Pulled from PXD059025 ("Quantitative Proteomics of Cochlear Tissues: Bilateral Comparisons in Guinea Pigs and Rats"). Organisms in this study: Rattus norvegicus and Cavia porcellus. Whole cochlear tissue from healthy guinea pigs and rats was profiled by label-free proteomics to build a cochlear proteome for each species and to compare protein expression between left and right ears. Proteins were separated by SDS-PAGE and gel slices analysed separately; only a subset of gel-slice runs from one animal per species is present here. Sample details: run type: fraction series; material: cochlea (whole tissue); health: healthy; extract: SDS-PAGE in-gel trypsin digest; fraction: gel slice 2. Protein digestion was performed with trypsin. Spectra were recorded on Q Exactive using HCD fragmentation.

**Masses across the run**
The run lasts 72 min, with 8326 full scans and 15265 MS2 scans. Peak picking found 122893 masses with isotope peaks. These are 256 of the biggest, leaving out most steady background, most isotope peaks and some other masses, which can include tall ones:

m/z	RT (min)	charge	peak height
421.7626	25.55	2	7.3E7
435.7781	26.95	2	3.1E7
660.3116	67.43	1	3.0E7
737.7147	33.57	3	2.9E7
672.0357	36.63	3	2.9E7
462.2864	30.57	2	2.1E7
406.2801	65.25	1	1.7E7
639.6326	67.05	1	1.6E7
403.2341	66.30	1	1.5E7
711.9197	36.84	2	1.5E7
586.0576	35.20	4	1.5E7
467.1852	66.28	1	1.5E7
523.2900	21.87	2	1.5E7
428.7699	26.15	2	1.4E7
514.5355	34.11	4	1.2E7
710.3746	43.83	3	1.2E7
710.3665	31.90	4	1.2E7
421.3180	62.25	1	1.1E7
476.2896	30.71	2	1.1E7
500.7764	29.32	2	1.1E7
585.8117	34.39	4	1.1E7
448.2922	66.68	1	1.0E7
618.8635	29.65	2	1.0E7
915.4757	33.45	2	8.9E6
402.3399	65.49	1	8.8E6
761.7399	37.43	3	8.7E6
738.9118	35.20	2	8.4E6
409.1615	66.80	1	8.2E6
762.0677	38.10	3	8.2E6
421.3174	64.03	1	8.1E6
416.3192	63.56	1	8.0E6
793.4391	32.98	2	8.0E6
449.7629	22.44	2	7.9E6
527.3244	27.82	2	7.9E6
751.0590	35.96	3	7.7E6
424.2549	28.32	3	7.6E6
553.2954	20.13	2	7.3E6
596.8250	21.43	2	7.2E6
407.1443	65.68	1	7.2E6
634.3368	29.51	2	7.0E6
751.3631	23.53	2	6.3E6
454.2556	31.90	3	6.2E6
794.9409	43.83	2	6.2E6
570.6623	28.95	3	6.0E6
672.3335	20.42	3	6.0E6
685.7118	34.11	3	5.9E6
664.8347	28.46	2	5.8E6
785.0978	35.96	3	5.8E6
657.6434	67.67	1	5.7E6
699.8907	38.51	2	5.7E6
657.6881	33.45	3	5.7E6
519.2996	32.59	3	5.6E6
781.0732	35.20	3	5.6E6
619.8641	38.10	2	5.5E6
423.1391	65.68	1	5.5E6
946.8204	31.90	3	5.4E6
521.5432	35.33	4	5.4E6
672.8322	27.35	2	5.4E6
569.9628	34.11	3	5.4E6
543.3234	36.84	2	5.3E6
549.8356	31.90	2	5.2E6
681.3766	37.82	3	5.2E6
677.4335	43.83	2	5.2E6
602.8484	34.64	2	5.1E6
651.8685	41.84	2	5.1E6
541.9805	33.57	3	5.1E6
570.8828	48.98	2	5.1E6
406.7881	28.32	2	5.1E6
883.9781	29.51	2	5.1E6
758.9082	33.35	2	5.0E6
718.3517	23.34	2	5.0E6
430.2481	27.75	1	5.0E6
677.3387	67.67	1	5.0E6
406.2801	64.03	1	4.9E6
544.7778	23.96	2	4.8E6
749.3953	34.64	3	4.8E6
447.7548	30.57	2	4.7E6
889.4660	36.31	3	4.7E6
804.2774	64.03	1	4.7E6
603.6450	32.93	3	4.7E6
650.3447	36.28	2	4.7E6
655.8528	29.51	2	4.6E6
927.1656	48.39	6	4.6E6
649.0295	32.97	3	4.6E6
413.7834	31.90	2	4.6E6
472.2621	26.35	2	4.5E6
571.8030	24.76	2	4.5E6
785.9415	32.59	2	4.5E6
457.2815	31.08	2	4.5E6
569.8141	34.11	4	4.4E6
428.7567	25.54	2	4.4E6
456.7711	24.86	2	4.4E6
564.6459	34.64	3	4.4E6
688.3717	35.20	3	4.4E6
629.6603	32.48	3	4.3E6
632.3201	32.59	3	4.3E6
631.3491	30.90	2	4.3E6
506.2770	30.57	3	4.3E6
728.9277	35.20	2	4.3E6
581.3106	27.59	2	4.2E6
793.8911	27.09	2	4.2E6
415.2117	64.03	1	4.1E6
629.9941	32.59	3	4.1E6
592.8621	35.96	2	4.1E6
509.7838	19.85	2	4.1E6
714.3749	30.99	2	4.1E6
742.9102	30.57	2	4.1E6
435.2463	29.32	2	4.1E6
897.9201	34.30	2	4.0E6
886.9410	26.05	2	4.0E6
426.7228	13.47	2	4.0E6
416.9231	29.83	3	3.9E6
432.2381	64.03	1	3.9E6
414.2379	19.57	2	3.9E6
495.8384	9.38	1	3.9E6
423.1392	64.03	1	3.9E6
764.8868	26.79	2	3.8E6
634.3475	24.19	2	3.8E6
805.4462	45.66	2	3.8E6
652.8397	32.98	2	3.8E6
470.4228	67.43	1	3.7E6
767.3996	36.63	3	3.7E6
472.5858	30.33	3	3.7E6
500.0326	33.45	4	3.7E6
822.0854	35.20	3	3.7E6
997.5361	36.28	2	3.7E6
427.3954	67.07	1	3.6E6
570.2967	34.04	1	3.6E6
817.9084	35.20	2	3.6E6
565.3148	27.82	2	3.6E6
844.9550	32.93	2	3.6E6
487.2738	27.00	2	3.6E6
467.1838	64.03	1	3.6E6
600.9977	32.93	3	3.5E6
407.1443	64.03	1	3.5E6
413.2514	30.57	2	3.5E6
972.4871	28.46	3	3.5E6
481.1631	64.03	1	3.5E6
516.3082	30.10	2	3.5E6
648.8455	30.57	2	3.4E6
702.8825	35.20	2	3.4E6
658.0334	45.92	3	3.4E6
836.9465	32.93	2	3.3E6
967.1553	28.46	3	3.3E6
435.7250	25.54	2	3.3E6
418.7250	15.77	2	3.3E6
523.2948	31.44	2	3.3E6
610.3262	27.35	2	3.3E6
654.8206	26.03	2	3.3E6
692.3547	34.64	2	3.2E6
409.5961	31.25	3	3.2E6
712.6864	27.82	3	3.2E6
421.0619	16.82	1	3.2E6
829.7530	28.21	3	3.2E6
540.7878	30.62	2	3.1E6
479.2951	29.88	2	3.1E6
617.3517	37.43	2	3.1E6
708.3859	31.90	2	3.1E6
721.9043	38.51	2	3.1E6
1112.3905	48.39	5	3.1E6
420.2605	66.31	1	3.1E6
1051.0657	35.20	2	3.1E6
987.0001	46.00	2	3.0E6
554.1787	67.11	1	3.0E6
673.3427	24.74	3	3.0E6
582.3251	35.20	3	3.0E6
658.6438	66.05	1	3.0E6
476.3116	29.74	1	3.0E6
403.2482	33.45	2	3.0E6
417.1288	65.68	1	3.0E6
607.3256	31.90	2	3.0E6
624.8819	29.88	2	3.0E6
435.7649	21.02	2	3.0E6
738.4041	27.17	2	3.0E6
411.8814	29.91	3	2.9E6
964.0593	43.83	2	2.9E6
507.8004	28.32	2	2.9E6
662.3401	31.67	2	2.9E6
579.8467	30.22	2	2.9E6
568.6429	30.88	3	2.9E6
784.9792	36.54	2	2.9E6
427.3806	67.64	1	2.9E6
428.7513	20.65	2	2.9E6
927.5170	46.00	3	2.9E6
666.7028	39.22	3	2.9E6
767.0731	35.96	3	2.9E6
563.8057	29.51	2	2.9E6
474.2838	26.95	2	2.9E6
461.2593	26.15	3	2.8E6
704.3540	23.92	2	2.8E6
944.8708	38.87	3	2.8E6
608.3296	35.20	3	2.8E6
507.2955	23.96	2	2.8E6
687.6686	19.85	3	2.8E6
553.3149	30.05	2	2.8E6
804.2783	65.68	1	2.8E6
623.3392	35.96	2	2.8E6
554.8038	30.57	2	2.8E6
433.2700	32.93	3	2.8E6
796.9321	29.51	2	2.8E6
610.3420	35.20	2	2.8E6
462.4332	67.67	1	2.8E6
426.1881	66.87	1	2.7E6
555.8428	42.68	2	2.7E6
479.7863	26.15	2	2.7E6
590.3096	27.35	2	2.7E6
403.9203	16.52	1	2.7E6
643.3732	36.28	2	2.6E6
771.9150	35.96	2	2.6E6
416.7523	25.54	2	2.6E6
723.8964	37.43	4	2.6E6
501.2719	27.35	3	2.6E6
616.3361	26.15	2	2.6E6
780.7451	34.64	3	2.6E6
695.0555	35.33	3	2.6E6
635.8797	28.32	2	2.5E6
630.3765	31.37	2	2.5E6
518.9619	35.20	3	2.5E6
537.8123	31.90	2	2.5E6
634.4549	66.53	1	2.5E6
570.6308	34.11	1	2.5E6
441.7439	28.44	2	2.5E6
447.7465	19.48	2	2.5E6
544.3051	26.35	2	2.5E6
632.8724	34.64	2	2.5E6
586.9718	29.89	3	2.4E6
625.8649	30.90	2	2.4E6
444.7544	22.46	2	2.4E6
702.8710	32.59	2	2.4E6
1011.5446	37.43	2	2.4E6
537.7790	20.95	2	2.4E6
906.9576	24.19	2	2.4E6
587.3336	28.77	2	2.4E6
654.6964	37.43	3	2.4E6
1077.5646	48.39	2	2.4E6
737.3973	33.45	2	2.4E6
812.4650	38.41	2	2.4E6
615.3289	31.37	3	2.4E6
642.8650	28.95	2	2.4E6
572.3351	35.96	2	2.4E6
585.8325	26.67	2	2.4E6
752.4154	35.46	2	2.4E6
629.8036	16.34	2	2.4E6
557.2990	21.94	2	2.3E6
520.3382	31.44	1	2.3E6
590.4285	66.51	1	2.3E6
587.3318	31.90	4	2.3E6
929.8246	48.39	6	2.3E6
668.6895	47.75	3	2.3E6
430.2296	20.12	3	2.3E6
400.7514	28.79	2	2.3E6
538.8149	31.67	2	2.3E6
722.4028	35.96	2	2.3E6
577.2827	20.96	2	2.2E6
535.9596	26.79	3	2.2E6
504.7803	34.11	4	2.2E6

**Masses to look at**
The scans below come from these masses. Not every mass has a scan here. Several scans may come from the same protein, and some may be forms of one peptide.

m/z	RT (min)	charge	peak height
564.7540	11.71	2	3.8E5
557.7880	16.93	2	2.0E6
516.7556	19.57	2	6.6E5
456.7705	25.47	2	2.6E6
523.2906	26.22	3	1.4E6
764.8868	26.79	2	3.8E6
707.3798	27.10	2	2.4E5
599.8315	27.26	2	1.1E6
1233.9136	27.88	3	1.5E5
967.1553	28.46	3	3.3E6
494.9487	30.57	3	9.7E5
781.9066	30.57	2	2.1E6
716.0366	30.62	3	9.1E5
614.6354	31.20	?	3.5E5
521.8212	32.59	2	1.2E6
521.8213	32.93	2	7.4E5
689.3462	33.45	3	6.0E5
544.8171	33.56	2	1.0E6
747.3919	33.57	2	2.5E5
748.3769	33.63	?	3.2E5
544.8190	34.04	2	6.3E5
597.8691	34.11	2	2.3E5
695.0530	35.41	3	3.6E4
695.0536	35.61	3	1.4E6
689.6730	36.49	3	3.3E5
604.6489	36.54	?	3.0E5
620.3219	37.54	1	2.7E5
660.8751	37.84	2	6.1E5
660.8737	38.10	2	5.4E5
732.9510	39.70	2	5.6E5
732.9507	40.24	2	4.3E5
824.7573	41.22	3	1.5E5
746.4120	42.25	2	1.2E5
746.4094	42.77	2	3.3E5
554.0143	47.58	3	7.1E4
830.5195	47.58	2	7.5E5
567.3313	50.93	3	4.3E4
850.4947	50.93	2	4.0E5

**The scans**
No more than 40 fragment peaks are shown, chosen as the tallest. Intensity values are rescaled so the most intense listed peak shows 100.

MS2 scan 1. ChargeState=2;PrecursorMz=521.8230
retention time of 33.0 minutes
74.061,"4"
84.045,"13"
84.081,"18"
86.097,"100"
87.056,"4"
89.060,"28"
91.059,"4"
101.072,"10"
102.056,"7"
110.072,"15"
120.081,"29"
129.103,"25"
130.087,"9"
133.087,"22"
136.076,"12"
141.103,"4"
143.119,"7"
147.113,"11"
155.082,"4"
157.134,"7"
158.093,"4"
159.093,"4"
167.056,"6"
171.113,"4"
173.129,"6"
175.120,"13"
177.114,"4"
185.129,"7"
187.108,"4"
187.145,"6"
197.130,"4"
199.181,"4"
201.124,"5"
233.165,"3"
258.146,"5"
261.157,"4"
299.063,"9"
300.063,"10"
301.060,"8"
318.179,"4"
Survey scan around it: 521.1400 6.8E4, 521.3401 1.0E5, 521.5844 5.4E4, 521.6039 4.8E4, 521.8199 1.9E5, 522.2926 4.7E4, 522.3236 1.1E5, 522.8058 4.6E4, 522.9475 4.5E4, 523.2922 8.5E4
ID: SGILALAVGNK, probability 0.90
Fragment ions:
y1+	147.113
y2+	261.157
y3+	318.179
b3+	258.146
y1-H2O+	129.103
y1-NH3+	130.087
immonium K-NH3	84.081
immonium L/I	86.097
immonium N	87.056

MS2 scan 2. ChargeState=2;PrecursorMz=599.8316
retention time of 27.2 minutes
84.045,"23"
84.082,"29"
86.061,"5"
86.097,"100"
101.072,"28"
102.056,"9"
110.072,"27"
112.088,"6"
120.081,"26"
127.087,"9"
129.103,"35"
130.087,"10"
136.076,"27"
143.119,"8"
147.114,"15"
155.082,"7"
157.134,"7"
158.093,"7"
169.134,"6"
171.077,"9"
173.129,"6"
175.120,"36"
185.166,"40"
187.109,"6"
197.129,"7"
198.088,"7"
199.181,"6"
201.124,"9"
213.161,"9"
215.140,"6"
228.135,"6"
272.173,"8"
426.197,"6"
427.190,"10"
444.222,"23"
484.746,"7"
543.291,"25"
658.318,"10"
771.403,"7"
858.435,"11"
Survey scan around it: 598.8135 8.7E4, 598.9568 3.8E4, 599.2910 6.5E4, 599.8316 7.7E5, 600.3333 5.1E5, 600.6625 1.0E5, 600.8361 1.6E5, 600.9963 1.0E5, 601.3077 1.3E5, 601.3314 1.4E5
ID: LVQSLDVGPDR, probability 0.99
Fragment ions:
y1+	175.120
y4+	444.222
y5+	543.291
y6+	658.318
y7+	771.403
y8+	858.435
b2+	213.161
y1-NH3+	158.093
y9-H2O++	484.746
a2+	185.166
internal GP-CO	127.087
internal GP	155.082
internal SL-CO	173.129
internal SL	201.124
internal VQ	228.135
immonium Q-NH3	84.045
immonium L/I	86.097
immonium Q	101.072
immonium R-NH3	112.088

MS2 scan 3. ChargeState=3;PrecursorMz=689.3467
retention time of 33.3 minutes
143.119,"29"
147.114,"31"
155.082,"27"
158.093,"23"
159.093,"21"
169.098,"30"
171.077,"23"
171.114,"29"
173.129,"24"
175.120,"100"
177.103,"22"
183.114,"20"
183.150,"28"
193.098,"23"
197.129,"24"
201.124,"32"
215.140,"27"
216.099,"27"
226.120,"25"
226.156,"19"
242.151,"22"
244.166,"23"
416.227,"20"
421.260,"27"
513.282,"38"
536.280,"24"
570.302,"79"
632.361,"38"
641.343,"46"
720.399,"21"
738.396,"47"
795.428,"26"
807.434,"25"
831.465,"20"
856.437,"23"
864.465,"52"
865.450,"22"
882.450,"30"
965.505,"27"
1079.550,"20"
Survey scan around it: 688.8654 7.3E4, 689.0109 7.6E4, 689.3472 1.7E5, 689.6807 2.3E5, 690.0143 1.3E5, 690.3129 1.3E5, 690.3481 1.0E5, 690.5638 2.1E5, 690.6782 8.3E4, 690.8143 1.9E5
ID: M(ox)KPM(ox)EGPALNTGSALDFVR, probability 0.90
Fragment ions:
y1+	175.120
y3+	421.260
y4+	536.280
y6+	720.399
y7+	807.434
y8+	864.465
y9+	965.505
y10+	1079.550
y1-NH3+	158.093
internal GSA	216.099
internal GPA	226.120

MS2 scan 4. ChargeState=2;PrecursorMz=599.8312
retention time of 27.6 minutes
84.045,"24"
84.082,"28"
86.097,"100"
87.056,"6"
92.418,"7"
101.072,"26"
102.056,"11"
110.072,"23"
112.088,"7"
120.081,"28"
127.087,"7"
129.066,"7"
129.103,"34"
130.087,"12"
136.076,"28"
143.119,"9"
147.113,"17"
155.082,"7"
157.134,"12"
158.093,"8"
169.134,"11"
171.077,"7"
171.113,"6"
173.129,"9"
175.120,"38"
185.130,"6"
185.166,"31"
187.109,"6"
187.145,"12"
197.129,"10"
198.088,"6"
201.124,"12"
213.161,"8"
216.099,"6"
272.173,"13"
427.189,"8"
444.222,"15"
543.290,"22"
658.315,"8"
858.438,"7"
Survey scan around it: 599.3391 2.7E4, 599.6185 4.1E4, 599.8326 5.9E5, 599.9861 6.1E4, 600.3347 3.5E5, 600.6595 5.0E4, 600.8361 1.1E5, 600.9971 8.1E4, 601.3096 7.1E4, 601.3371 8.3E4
The same precursor as scan 2 and at about the same time. The peaks in common include that scan's b2+, y1+, y4+, y5+, y6+ and y8+.
ID: LVQSLDVGPDR, probability 0.99
Fragment ions:
y1+	175.120
y4+	444.222
y5+	543.290
y6+	658.315
y8+	858.438
b2+	213.161
y1-NH3+	158.093
y4-NH3+	427.189
a2+	185.166
immonium Q-NH3	84.045
immonium L/I	86.097
immonium Q	101.072
immonium R-NH3	112.088

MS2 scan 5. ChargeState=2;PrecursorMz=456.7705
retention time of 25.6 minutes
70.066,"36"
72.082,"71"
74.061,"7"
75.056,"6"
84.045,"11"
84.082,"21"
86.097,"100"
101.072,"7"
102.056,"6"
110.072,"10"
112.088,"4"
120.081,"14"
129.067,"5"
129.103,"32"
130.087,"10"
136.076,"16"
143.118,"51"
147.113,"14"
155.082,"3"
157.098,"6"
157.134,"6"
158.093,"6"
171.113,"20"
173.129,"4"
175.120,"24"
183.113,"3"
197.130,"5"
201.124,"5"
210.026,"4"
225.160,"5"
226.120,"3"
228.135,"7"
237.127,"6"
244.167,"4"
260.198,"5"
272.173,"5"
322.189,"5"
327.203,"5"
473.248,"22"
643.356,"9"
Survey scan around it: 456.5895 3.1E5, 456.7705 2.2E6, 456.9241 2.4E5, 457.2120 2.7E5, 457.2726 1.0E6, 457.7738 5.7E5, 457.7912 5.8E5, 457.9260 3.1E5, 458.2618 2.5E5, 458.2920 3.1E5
ID: not identified

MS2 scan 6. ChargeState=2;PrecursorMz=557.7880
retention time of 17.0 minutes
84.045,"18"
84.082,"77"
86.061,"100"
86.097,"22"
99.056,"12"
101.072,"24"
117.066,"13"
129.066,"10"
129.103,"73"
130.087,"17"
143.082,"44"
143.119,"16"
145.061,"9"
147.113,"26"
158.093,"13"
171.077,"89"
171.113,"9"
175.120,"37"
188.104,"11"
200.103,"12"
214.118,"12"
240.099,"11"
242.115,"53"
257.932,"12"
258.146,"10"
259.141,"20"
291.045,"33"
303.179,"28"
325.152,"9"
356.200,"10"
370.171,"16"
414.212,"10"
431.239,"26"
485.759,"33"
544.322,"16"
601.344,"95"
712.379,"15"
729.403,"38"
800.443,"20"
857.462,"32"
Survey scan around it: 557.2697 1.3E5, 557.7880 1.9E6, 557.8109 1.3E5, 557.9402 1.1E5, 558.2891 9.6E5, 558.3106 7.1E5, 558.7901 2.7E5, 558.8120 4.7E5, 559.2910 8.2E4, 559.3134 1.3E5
ID: GSP(ox)GAQGLQGAR, probability 0.75
Fragment ions:
y1+	175.120
y3+	303.179
y4+	431.239
y5+	544.322
y6+	601.344
y7+	729.403
y8+	800.443
y9+	857.462
y10++	485.759
b2+	145.061
y1-NH3+	158.093
y4-NH3+	414.212
y7-NH3+	712.379
b3-H2O+	240.099
a2+	117.066
internal P(ox)GA	242.115
internal P(ox)GAQ	370.171
immonium Q-NH3	84.045
immonium L/I	86.097
immonium Q	101.072

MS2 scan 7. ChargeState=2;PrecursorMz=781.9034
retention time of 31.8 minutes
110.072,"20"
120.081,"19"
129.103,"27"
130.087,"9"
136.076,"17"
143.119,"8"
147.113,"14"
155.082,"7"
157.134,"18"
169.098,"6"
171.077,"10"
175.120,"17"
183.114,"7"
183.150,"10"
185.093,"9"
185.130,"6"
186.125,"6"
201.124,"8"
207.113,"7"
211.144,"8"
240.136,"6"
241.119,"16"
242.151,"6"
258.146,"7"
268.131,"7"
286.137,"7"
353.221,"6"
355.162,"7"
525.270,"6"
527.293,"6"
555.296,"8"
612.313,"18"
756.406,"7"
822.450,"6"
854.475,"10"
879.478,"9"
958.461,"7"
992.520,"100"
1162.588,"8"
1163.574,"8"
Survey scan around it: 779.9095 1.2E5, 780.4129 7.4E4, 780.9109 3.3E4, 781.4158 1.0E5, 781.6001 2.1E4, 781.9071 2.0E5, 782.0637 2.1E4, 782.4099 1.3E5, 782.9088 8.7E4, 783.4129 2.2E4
ID: no confident match

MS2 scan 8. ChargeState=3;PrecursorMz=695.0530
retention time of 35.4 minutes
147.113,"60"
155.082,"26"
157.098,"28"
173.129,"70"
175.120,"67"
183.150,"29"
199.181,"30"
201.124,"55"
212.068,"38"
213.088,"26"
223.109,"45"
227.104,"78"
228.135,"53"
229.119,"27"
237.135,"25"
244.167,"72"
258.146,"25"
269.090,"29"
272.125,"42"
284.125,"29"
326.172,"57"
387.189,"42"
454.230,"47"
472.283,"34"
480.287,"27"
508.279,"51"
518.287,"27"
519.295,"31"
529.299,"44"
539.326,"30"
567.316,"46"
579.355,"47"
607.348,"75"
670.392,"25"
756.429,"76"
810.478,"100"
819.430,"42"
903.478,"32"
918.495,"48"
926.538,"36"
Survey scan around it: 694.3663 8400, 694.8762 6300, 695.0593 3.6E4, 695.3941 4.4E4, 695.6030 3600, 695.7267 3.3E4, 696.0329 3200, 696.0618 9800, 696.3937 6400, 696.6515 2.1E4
ID: APLKPYPVSAAEEVIIEEK, probability 0.60
Fragment ions:
y1+	147.113
y4+	518.287
b6+	670.392
y2-H2O+	258.146
y3-H2O+	387.189

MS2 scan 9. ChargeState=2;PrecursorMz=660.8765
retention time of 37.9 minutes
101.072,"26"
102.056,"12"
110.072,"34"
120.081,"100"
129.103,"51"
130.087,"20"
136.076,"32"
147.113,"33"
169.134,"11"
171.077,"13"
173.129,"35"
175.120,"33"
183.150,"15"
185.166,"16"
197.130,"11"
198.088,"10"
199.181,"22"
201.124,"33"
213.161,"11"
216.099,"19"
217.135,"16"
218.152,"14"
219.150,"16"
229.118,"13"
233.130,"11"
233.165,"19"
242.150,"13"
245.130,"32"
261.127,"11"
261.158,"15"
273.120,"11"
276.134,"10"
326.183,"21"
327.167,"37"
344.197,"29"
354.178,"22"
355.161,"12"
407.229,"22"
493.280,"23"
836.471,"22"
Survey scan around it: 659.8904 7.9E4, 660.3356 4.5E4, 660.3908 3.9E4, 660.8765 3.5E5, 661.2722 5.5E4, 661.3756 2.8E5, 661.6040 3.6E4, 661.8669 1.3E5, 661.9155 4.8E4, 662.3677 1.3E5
ID: QSGVIPFVFQAK, probability 0.99
Fragment ions:
y1+	147.113
y2+	218.152
y4+	493.280
y7+	836.471
b2+	216.099
b3+	273.120
y1-H2O+	129.103
y1-NH3+	130.087
y2-NH3+	201.124
b2-H2O+	198.088
b4-H2O+	354.178
b4-NH3+	355.161
a1+	101.072
internal PFV	344.197
immonium F	120.081

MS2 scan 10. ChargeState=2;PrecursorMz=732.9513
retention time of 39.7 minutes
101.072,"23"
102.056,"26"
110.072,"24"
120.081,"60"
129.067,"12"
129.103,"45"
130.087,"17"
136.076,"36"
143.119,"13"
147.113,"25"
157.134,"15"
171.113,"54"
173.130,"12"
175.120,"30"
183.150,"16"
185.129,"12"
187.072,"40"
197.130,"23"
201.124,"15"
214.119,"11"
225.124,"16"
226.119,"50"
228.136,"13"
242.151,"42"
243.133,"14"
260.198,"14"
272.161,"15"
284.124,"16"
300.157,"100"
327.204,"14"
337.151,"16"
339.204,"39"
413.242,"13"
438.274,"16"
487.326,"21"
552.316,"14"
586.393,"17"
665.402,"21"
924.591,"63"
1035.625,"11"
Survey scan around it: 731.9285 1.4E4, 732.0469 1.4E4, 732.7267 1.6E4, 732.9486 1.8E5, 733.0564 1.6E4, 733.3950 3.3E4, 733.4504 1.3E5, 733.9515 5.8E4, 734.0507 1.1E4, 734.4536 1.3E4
ID: IGELQPQIVNLLK, probability 0.99
Fragment ions:
y1+	147.113
y2+	260.198
y4+	487.326
y5+	586.393
y8+	924.591
b2+	171.113
b3+	300.157
b4+	413.242
y1-H2O+	129.103
y1-NH3+	130.087
y9-NH3+	1035.625
a2+	143.119
a3+	272.161
internal IVN	327.204
internal LQP	339.204
internal PQIV	438.274
internal PQIVN	552.316
internal PQIVNL	665.402
immonium Q	101.072
immonium E	102.056

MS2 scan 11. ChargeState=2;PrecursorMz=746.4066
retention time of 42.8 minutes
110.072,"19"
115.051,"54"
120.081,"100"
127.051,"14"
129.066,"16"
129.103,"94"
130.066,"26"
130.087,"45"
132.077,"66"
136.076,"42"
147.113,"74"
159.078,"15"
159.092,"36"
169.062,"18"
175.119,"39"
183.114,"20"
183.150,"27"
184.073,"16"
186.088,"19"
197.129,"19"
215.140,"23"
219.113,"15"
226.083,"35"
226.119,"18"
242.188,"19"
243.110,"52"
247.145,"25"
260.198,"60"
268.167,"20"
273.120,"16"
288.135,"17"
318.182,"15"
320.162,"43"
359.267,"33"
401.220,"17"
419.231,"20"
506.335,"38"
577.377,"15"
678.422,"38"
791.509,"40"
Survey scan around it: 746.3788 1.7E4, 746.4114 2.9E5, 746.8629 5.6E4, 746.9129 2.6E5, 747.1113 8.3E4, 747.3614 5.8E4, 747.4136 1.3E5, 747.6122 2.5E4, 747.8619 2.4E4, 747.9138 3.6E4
ID: NQGNTWLTAFVLK, probability 0.45 / GGQGNTWLTAFVLK, probability 0.20 / (cam)-GQGNTWLTAFVLK, probability 0.15
Another sequence also explains some of the peaks.
Fragment ions, taking the likeliest candidate:
y1+	147.113
y2+	260.198
y3+	359.267
y4+	506.335
y5+	577.377
y6+	678.422
y7+	791.509
b2+	243.110
y1-H2O+	129.103
y1-NH3+	130.087
y2-H2O+	242.188
b2-NH3+	226.083
internal QG	186.088
internal LT-H2O	197.129
internal LT	215.140
internal AF	219.113
internal FV	247.145
internal GNT	273.120
internal TW	288.135
internal AFV	318.182
internal TAF	320.162
internal TWL	401.220
internal TAFV	419.231
immonium F	120.081
immonium W	159.092

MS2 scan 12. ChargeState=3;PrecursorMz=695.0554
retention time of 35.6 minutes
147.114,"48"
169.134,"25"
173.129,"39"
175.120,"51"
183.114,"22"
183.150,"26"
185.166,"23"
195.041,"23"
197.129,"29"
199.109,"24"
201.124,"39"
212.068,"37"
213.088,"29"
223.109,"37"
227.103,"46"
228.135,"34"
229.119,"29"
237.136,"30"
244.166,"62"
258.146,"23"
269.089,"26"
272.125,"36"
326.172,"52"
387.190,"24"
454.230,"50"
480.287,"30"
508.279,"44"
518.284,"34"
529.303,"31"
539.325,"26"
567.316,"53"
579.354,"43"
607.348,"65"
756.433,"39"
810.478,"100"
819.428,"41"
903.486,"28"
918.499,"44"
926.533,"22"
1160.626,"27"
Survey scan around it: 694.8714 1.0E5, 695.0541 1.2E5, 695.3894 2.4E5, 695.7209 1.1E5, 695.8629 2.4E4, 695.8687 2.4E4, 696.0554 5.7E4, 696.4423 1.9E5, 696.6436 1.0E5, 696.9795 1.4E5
ID: APLKPYPVSAAEEVIIEEK, probability 0.60
Fragment ions:
y1+	147.114
y4+	518.284
y2-H2O+	258.146
y3-H2O+	387.190
b4-NH3++	197.129

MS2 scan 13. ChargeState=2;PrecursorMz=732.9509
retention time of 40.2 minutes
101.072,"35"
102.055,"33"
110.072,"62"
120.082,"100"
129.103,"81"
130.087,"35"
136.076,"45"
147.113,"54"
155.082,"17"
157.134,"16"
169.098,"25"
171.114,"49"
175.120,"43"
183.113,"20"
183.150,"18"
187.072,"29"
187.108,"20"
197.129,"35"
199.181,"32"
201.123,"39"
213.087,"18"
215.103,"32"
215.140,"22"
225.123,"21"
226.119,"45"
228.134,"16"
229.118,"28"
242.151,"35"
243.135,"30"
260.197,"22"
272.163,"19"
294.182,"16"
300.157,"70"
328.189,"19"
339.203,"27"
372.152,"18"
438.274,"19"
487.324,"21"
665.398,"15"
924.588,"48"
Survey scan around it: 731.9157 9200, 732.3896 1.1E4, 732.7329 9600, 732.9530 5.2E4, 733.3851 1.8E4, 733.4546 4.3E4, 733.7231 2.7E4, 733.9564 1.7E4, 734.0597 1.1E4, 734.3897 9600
The same precursor as scan 10. The peaks in common include that scan's b2+, b3+, y1+, y2+, y4+ and y8+.
ID: IGELQPQIVNLLK, probability 0.99
Fragment ions:
y1+	147.113
y2+	260.197
y4+	487.324
y8+	924.588
b2+	171.114
b3+	300.157
y1-H2O+	129.103
y1-NH3+	130.087
a3+	272.163
internal LQP	339.203
internal PQIV	438.274
internal PQIVNL	665.398
immonium Q	101.072
immonium E	102.055

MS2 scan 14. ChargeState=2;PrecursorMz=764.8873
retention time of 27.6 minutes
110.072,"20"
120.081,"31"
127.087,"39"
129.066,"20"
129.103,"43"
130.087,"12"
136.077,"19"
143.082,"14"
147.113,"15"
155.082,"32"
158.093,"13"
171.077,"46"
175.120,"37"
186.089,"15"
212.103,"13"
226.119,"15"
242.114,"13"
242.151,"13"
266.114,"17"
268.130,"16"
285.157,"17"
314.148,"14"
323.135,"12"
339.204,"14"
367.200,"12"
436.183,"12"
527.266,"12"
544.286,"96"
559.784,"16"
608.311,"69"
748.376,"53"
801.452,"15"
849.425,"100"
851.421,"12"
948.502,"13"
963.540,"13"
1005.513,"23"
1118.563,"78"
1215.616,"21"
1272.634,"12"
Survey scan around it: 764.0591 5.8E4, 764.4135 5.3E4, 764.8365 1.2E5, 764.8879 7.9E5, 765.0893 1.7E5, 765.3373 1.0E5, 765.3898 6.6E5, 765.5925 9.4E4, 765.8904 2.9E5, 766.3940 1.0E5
ID: GAQGPP(ox)GVTGFP(ox)GAAGR, probability 0.75
Fragment ions:
y1+	175.120
y6+	544.286
y8+	748.376
y9+	849.425
y10+	948.502
y11+	1005.513
y12+	1118.563
y12++	559.784
y13+	1215.616
y13++	608.311
y14+	1272.634
b2+	129.066
b4+	314.148
y1-NH3+	158.093
internal GP-CO	127.087
internal AA	143.082
internal GP	155.082
internal P(ox)G	171.077
internal QG	186.089
internal P(ox)GA	242.114
internal GPP(ox)	268.130
internal PP(ox)GV	367.200
immonium F	120.081

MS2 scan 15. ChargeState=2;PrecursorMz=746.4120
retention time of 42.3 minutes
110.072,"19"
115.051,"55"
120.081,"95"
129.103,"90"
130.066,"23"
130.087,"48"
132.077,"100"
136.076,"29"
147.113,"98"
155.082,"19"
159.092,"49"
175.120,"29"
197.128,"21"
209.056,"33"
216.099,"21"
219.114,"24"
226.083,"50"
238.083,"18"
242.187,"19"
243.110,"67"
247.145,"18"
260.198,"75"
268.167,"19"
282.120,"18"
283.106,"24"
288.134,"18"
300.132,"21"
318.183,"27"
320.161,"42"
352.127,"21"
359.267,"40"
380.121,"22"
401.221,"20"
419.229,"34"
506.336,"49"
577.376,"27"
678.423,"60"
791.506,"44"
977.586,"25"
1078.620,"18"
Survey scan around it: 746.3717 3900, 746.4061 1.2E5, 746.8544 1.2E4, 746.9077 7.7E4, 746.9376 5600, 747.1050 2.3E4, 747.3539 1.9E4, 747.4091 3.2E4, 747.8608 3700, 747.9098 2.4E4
ID: NQGNTWLTAFVLK, probability 0.80 / GGQGNTWLTAFVLK, probability 0.05
Another sequence also explains some of the peaks.
Fragment ions, taking the likeliest candidate:
y1+	147.113
y2+	260.198
y3+	359.267
y4+	506.336
y5+	577.376
y6+	678.423
y7+	791.506
y8+	977.586
b2+	243.110
b3+	300.132
y1-H2O+	129.103
y1-NH3+	130.087
y2-H2O+	242.187
b2-NH3+	226.083
b3-H2O+	282.120
b3-NH3+	283.106
internal NT	216.099
internal AF	219.114
internal FV	247.145
internal TW	288.134
internal AFV	318.183
internal TAF	320.161
internal TWL	401.221
internal TAFV	419.229
immonium F	120.081
immonium W	159.092

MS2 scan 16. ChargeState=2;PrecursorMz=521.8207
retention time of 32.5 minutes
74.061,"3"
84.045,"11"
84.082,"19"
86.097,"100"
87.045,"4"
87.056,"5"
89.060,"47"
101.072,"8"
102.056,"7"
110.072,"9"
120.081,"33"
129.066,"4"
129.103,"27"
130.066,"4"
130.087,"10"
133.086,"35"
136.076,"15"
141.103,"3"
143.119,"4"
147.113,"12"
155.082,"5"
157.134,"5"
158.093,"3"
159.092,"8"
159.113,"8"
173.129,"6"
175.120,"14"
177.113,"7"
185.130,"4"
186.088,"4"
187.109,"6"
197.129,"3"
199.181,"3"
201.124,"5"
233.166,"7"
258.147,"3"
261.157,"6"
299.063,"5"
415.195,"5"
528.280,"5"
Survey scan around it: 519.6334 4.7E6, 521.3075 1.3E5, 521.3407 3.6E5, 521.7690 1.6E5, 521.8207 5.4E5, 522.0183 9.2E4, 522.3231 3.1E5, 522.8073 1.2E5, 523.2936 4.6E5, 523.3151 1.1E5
The same precursor as scan 1. Shared peaks include scan 1's b3+, y1+ and y2+.
ID: SGILALAVGNK, probability 0.90
Fragment ions:
y1+	147.113
y2+	261.157
b3+	258.147
y1-H2O+	129.103
y1-NH3+	130.087
immonium K-NH3	84.082
immonium L/I	86.097
immonium N	87.056

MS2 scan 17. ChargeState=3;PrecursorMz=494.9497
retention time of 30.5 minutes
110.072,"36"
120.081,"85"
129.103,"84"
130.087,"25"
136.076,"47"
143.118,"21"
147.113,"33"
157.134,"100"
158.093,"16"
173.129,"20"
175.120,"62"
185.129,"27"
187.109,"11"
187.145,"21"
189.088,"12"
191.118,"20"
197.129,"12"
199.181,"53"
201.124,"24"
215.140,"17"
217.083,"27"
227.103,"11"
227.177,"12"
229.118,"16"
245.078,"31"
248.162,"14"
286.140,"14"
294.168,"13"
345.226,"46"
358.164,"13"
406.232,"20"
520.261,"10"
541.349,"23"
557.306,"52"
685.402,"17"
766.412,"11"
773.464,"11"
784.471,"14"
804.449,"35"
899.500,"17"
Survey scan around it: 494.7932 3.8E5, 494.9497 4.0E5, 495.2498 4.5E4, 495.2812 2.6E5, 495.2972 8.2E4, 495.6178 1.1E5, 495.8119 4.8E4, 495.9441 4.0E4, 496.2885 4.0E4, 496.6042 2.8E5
ID: IIDELDVKPDGIR, probability 0.99
Fragment ions:
y1+	175.120
y3+	345.226
y5+	557.306
y6+	685.402
y7+	784.471
y8+	899.500
b2+	227.177
y1-NH3+	158.093
a2+	199.181
internal DGI	286.140
internal IDE	358.164

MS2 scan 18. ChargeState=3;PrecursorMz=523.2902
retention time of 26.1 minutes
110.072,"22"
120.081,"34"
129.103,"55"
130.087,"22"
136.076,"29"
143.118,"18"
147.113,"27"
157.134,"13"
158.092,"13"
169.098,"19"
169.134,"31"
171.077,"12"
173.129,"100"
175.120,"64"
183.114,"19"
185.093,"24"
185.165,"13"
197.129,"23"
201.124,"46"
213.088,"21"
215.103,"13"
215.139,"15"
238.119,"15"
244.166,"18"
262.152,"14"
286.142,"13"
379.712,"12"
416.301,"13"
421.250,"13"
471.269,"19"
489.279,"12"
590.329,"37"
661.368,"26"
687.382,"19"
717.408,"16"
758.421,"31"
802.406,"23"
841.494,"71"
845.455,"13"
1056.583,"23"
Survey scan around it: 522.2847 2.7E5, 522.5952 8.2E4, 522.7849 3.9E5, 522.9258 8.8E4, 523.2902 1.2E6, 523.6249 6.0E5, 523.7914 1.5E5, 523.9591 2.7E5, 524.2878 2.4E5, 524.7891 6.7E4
ID: SLDPVSQPAQELKR, probability 0.90
Fragment ions:
y1+	175.120
y3+	416.301
y7+	841.494
y7++	421.250
y9+	1056.583
b2+	201.124
y1-NH3+	158.092
b2-H2O+	183.114
a2+	173.129

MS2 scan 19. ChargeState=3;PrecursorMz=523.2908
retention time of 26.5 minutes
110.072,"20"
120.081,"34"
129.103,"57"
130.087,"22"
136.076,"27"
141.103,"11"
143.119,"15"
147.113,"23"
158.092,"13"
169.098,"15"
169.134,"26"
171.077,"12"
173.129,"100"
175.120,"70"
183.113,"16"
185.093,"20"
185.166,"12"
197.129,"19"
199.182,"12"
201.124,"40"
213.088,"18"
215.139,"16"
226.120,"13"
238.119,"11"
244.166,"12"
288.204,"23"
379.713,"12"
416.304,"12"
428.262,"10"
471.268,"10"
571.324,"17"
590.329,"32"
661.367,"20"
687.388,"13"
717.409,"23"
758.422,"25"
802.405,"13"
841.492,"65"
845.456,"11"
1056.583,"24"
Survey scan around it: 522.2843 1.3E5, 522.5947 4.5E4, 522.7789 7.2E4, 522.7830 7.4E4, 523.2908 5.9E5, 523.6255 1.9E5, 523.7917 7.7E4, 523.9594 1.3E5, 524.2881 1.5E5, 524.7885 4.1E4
The same precursor as scan 18 and at about the same time. Shared peaks include scan 18's b2+, y1+, y3+, y7+ and y9+.
ID: SLDPVSQPAQELKR, probability 0.90
Fragment ions:
y1+	175.120
y3+	416.304
y7+	841.492
y9+	1056.583
b2+	201.124
y1-NH3+	158.092
b2-H2O+	183.113
a2+	173.129

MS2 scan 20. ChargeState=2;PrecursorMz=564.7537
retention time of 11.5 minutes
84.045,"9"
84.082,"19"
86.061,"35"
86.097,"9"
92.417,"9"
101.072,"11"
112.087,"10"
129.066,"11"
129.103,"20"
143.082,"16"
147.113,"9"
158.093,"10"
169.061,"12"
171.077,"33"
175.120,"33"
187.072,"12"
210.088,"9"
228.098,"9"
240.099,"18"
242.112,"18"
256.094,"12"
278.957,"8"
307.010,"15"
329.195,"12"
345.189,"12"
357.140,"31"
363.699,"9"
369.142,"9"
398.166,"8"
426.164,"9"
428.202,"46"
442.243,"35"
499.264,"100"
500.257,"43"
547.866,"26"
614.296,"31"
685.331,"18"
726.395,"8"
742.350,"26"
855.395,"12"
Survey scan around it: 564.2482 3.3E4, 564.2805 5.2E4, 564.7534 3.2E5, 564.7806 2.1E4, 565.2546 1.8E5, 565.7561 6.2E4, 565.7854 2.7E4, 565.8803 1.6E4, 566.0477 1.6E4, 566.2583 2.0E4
ID: EGSP(ox)GADGPP(ox)GR, probability 0.70
Fragment ions:
y1+	175.120
y3+	345.189
y4+	442.243
y5+	499.264
y6+	614.296
y7+	685.331
y8+	742.350
y9+	855.395
y9++	428.202
b2+	187.072
y1-NH3+	158.093
b2-H2O+	169.061
b3-H2O+	256.094
b4-H2O+	369.142
b5-H2O+	426.164
internal GA-CO	101.072
internal GA	129.066
internal P(ox)G-CO	143.082
internal P(ox)G	171.077
internal P(ox)GA	242.112
internal P(ox)GAD	357.140
immonium E-H2O	84.045
immonium R-NH3	112.087

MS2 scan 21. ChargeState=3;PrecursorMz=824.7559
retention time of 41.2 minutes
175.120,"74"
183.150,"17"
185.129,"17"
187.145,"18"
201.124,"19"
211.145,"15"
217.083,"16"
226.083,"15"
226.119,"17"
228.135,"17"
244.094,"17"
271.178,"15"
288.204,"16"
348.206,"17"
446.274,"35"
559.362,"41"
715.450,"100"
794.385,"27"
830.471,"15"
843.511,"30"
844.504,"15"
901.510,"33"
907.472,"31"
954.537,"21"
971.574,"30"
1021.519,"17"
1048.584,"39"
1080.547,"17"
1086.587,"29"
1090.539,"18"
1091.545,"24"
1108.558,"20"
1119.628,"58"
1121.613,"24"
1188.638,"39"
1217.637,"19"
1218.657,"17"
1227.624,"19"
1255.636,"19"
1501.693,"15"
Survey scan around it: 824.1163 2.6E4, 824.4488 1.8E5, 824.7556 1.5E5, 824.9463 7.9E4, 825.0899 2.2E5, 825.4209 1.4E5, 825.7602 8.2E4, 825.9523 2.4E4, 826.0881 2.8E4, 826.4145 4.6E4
ID: TRPEFYLNSFMDQQGVISAIR, probability 0.99
Fragment ions:
y1+	175.120
y2+	288.204
y4+	446.274
y5+	559.362
y7+	715.450
y8+	843.511
y9+	971.574
y10+	1086.587
y11+	1217.637
b6+	794.385
b7+	907.472
b8+	1021.519
b9+	1108.558
b10+	1255.636
b12+	1501.693
y2-NH3+	271.178
y9-NH3+	954.537
b9-H2O+	1090.539
a9+	1080.547
a10+	1227.624
internal AI	185.129
internal IS	201.124
internal LN	228.135
internal DQ	244.094
b9-H2O+ M+1	1091.545

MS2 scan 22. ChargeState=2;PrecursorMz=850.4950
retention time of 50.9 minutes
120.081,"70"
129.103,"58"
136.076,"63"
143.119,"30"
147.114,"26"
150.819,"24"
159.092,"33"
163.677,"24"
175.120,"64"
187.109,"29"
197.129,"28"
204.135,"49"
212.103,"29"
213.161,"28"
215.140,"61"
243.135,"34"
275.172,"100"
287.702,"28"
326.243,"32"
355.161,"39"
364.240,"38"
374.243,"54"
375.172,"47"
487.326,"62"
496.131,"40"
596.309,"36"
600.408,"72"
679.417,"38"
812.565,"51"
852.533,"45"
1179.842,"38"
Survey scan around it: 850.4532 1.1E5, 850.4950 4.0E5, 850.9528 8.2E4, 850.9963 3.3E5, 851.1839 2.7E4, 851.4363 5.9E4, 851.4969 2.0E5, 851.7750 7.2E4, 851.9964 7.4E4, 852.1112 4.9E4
ID: IEDGVM(ox)QVLVLLVAGK, probability 0.99
Fragment ions:
y1+	147.114
y2+	204.135
y3+	275.172
y4+	374.243
y5+	487.326
y6+	600.408
y8+	812.565
b2+	243.135
y1-H2O+	129.103
y2-NH3+	187.109
a2+	215.140
internal LVL	326.243
internal VM(ox)Q	375.172

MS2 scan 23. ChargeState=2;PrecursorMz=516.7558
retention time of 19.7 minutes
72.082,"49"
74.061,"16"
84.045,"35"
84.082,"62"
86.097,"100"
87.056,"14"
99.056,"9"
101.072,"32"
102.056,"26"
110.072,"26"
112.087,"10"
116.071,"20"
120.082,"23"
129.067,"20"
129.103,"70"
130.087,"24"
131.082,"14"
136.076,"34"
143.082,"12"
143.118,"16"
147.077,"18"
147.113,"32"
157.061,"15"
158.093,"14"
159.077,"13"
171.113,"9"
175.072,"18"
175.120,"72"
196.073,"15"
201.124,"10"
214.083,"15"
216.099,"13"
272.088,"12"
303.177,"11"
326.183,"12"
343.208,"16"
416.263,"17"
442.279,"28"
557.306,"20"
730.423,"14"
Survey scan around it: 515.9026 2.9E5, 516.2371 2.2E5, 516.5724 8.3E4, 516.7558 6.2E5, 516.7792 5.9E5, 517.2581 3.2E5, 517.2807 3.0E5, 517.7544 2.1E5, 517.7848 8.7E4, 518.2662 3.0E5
ID: SSDSVDVPAR, probability 0.99
Fragment ions:
y1+	175.120
y3+	343.208
y4+	442.279
y5+	557.306
b2+	175.072
y1-NH3+	158.093
y3-NH3+	326.183
b2-H2O+	157.061
b3-H2O+	272.088
a2+	147.077
immonium V	72.082
immonium R-NH3	112.087

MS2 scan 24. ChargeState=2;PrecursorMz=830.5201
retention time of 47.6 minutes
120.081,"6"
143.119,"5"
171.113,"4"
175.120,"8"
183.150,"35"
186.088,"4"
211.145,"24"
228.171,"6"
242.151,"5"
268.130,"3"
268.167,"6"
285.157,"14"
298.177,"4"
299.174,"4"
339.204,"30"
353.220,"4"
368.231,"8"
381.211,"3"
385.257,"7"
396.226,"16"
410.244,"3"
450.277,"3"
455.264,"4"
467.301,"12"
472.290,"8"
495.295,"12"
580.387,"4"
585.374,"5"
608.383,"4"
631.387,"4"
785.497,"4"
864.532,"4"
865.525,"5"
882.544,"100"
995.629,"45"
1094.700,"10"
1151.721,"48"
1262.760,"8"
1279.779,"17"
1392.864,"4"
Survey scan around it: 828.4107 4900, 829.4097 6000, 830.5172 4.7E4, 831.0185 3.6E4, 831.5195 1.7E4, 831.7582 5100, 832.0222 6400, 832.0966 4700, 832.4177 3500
ID: AVPLQGVLPSLLSPLR, probability 0.99
Fragment ions:
y1+	175.120
y3+	385.257
y4+	472.290
y5+	585.374
y7+	785.497
y8+	882.544
y9+	995.629
y10+	1094.700
y11+	1151.721
y12+	1279.779
y13+	1392.864
b2+	171.113
b3+	268.167
y3-NH3+	368.231
y4-NH3+	455.264
y8-H2O+	864.532
y8-NH3+	865.525
y12-NH3+	1262.760
y12-H2O++	631.387
a2+	143.119
internal PL-CO	183.150
internal QG	186.088
internal PL	211.145
internal LQ	242.151
internal QGV	285.157
internal LPS	298.177
internal LQG	299.174
internal PLQ	339.204
internal PLQG	396.226
internal PLQGV	495.295
internal PLQGVL	608.383

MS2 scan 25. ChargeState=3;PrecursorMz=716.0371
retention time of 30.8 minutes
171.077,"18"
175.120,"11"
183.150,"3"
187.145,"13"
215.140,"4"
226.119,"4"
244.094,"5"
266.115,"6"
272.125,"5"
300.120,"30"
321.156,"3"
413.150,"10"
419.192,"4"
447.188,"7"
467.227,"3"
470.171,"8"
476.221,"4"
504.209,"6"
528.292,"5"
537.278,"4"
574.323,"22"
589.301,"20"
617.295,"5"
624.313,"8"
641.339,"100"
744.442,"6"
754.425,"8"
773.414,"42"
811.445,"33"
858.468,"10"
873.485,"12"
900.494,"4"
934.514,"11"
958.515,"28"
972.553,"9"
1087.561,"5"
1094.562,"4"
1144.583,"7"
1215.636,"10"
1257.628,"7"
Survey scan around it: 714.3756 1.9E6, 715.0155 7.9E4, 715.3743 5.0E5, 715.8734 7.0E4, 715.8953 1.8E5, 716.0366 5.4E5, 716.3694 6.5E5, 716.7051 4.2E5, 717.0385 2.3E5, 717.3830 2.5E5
ID: no confident match

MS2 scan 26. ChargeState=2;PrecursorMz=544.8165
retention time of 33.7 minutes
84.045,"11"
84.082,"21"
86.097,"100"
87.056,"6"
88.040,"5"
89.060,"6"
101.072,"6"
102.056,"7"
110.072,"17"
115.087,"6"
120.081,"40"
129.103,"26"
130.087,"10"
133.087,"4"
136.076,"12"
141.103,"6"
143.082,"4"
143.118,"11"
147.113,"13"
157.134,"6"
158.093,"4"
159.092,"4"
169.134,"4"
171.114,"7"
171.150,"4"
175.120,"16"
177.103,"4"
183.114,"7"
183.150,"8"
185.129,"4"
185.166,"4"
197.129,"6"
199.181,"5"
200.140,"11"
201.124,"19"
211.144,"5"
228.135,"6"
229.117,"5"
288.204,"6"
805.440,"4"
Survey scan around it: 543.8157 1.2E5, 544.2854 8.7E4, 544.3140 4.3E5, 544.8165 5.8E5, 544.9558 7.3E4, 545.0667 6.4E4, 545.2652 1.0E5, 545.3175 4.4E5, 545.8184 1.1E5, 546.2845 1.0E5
ID: LGLANFNAIR, probability 0.90
Fragment ions:
y1+	175.120
y2+	288.204
y7+	805.440
b2+	171.114
y1-NH3+	158.093
a2+	143.118
internal LA-CO	157.134
internal LA	185.129
immonium L/I	86.097
immonium N	87.056
immonium F	120.081

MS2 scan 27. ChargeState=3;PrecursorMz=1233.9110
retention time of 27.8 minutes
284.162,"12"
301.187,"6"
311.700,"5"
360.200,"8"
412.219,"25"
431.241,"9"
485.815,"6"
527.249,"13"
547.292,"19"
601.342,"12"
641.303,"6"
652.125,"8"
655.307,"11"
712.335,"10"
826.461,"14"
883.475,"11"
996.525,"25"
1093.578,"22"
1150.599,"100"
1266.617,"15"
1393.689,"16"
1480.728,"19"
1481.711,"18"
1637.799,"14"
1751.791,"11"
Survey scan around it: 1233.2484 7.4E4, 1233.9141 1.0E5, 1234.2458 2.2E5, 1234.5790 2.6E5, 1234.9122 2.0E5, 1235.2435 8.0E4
ID: AGDP(ox)GLQGP(ox)AGPP(ox)GEKGEP(ox)GDDGVSGADGPP(ox)GPQGLAGQR, probability 0.20 / AGDP(ox)GLQGPAGP(ox)P(ox)GEKGEP(ox)GDDGVSGADGPP(ox)GPQGLAGQR, probability 0.20
Localization is not certain.
Fragment ions, taking the likeliest candidate:
y3+	360.200
y4+	431.241
y6+	601.342
y8+	826.461
y9+	883.475
y10+	996.525
y11+	1093.578
y11++	547.292
y12+	1150.599
y15+	1393.689
y16+	1480.728
b6+	527.249
b7+	655.307
b8+	712.335
internal P(ox)GL	284.162
internal P(ox)GLQ	412.219

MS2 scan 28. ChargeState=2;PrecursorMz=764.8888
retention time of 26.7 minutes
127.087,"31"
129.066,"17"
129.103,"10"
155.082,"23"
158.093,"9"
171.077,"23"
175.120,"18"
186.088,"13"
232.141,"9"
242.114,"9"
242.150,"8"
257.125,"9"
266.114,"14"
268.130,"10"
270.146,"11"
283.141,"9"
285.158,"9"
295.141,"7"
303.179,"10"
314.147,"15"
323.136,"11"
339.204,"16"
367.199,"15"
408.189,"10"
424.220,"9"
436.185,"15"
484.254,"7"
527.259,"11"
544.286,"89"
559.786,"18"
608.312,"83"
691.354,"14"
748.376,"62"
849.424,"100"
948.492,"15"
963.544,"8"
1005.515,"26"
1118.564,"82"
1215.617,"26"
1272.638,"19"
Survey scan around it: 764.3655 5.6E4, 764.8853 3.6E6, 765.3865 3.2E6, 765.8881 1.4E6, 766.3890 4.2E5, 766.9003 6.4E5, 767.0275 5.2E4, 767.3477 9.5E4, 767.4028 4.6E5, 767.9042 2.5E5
ID: GAQGPP(ox)GVTGFP(ox)GAAGR, probability 0.75
Fragment ions:
y1+	175.120
y2+	232.141
y3+	303.179
y6+	544.286
y7+	691.354
y8+	748.376
y9+	849.424
y10+	948.492
y11+	1005.515
y12+	1118.564
y12++	559.786
y13+	1215.617
y13++	608.312
y14+	1272.638
b2+	129.066
b3+	257.125
b4+	314.147
y1-NH3+	158.093
y6-NH3+	527.259
internal GP-CO	127.087
internal GP	155.082
internal P(ox)G	171.077
internal QG	186.088
internal P(ox)GA	242.114
internal GPP(ox)	268.130
internal P(ox)GV	270.146
internal QGP	283.141
internal PP(ox)GV	367.199

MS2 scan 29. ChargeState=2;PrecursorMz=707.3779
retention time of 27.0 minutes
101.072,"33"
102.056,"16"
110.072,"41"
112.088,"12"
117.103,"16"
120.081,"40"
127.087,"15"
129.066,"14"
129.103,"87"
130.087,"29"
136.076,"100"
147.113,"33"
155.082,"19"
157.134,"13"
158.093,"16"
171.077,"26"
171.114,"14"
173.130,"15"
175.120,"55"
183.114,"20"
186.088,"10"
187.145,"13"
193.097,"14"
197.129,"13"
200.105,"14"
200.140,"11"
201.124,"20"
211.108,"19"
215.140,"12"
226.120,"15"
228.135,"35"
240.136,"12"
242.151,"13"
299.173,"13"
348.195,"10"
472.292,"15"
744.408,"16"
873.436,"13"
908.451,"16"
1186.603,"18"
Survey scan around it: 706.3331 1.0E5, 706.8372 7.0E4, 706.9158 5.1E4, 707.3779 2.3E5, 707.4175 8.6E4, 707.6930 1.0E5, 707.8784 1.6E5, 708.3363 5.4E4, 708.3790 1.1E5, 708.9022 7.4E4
ID: VQAELEAQELQR, probability 0.90
Fragment ions:
y1+	175.120
y6+	744.408
y7+	873.436
y10+	1186.603
b2+	228.135
b3+	299.173
y1-NH3+	158.093
b2-NH3+	211.108
a2+	200.140
immonium Q	101.072
immonium E	102.056
immonium R-NH3	112.088

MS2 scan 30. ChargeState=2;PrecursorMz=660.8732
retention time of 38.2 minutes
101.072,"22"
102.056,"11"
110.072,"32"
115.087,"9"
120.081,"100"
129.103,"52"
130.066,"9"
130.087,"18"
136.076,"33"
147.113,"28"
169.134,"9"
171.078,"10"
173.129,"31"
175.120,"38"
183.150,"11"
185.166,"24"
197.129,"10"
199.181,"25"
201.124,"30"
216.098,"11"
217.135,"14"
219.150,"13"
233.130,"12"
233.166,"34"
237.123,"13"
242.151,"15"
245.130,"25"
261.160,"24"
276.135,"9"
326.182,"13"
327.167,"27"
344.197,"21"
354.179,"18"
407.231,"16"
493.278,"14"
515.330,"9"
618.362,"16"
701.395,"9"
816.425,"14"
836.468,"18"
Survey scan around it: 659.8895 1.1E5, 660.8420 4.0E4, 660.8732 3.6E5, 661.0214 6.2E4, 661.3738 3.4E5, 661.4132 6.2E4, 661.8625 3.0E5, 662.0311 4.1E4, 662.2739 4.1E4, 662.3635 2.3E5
Same precursor as scan 9 and at about the same time. Shared peaks include scan 9's b2+, y1+, y4+ and y7+.
ID: QSGVIPFVFQAK, probability 0.90
Fragment ions:
y1+	147.113
y4+	493.278
y7+	836.468
b2+	216.098
y1-H2O+	129.103
y1-NH3+	130.087
y2-NH3+	201.124
b4-H2O+	354.179
a1+	101.072
internal PFV	344.197
immonium F	120.081

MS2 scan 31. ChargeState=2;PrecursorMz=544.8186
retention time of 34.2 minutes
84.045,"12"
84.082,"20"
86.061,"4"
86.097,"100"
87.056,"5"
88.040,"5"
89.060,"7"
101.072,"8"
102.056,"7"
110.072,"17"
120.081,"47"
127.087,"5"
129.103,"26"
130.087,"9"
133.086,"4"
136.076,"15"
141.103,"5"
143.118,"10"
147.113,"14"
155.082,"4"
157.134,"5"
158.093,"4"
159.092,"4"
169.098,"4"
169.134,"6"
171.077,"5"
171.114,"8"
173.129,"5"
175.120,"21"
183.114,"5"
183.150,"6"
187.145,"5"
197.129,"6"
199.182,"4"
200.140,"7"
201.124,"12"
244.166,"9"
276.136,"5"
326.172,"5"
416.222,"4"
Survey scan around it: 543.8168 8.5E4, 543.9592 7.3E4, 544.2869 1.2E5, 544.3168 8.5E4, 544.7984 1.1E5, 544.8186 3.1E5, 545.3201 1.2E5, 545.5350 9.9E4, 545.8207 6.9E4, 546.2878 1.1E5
ID: LGLANFNAIR, probability 0.60
Fragment ions:
y1+	175.120
b2+	171.114
y1-NH3+	158.093
a2+	143.118
immonium L/I	86.097
immonium N	87.056
immonium F	120.081

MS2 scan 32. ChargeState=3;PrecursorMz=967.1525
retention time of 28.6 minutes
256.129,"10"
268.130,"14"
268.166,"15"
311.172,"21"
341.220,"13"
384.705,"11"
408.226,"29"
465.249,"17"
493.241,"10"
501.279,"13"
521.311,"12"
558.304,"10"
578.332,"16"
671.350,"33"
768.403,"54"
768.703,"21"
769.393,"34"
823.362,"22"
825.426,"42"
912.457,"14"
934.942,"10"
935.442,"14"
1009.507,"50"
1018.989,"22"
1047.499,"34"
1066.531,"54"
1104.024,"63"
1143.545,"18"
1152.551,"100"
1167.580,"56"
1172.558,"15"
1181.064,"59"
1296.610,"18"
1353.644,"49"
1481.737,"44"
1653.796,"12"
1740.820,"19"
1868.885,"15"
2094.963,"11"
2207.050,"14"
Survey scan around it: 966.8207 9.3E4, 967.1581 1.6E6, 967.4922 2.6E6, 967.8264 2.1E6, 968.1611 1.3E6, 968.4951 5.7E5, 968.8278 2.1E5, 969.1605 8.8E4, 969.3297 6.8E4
ID: no reliable match

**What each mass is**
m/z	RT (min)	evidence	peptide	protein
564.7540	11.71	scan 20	EGSP(ox)GADGPP(ox)GR (uncertain)	COL2A1, if the peptide is right
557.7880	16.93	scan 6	GSP(ox)GAQGLQGAR (uncertain)	COL2A1, if the peptide is right
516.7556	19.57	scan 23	SSDSVDVPAR	COL6A3
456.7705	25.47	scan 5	unknown	-
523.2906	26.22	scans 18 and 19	SLDPVSQPAQELKR	COL6A3
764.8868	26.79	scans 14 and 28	GAQGPP(ox)GVTGFP(ox)GAAGR (uncertain)	COL2A1, if the peptide is right
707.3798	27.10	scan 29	VQAELEAQELQR	PLEC
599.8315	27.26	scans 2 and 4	LVQSLDVGPDR	COL6A3
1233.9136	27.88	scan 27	AGDP(ox)GLQGP(ox)AGPP(ox)GEKGEP(ox)GDDGVSGADGPP(ox)GPQGLAGQR (only a guess)	COL2A1, if the peptide is right
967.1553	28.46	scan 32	unknown	-
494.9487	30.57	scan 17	IIDELDVKPDGIR	COL6A3
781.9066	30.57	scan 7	unknown	-
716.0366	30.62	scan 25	unknown	-
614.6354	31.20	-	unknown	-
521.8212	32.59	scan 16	SGILALAVGNK	COL6A3
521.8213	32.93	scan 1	SGILALAVGNK	COL6A3
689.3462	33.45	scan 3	M(ox)KPM(ox)EGPALNTGSALDFVR	COL6A3
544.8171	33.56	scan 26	LGLANFNAIR	COL6A3
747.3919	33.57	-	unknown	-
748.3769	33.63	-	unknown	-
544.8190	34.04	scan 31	LGLANFNAIR (uncertain)	COL6A3, if the peptide is right
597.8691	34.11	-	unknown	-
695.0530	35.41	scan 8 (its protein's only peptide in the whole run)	APLKPYPVSAAEEVIIEEK (uncertain)	IARS1, if the peptide is right (rests on one peptide)
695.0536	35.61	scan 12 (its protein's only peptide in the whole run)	APLKPYPVSAAEEVIIEEK (uncertain)	IARS1, if the peptide is right (rests on one peptide)
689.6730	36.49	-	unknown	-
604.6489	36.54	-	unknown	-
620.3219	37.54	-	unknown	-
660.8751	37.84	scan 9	QSGVIPFVFQAK	COL6A3
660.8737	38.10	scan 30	QSGVIPFVFQAK	COL6A3
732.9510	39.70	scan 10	IGELQPQIVNLLK	COL6A3
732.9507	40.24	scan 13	IGELQPQIVNLLK	COL6A3
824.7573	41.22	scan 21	TRPEFYLNSFMDQQGVISAIR	COL6A3
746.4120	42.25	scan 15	NQGNTWLTAFVLK (uncertain)	-
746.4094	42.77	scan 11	NQGNTWLTAFVLK (only a guess)	-
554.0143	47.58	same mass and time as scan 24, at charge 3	AVPLQGVLPSLLSPLR	COL6A3
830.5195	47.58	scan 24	AVPLQGVLPSLLSPLR	COL6A3
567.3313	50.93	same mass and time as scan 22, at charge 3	IEDGVM(ox)QVLVLLVAGK	COL6A3
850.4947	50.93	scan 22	IEDGVM(ox)QVLVLLVAGK	COL6A3

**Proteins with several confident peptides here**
- Scans 1, 2, 3, 4, 9, 10, 13, 16, 17, 18, 19, 21, 22, 23, 24, 26 and 30: 12 peptides of Collagen type VI alpha 3 chain (COL6A3, A0A286XZP1, Cavia porcellus). These scans cover residues 14-23, 73-91, 119-143, 168-183, 228-240, 302-327, 331-342, 368-380, 417-427 and 439-459 of its 2507 residues. Scan 31 may belong here too.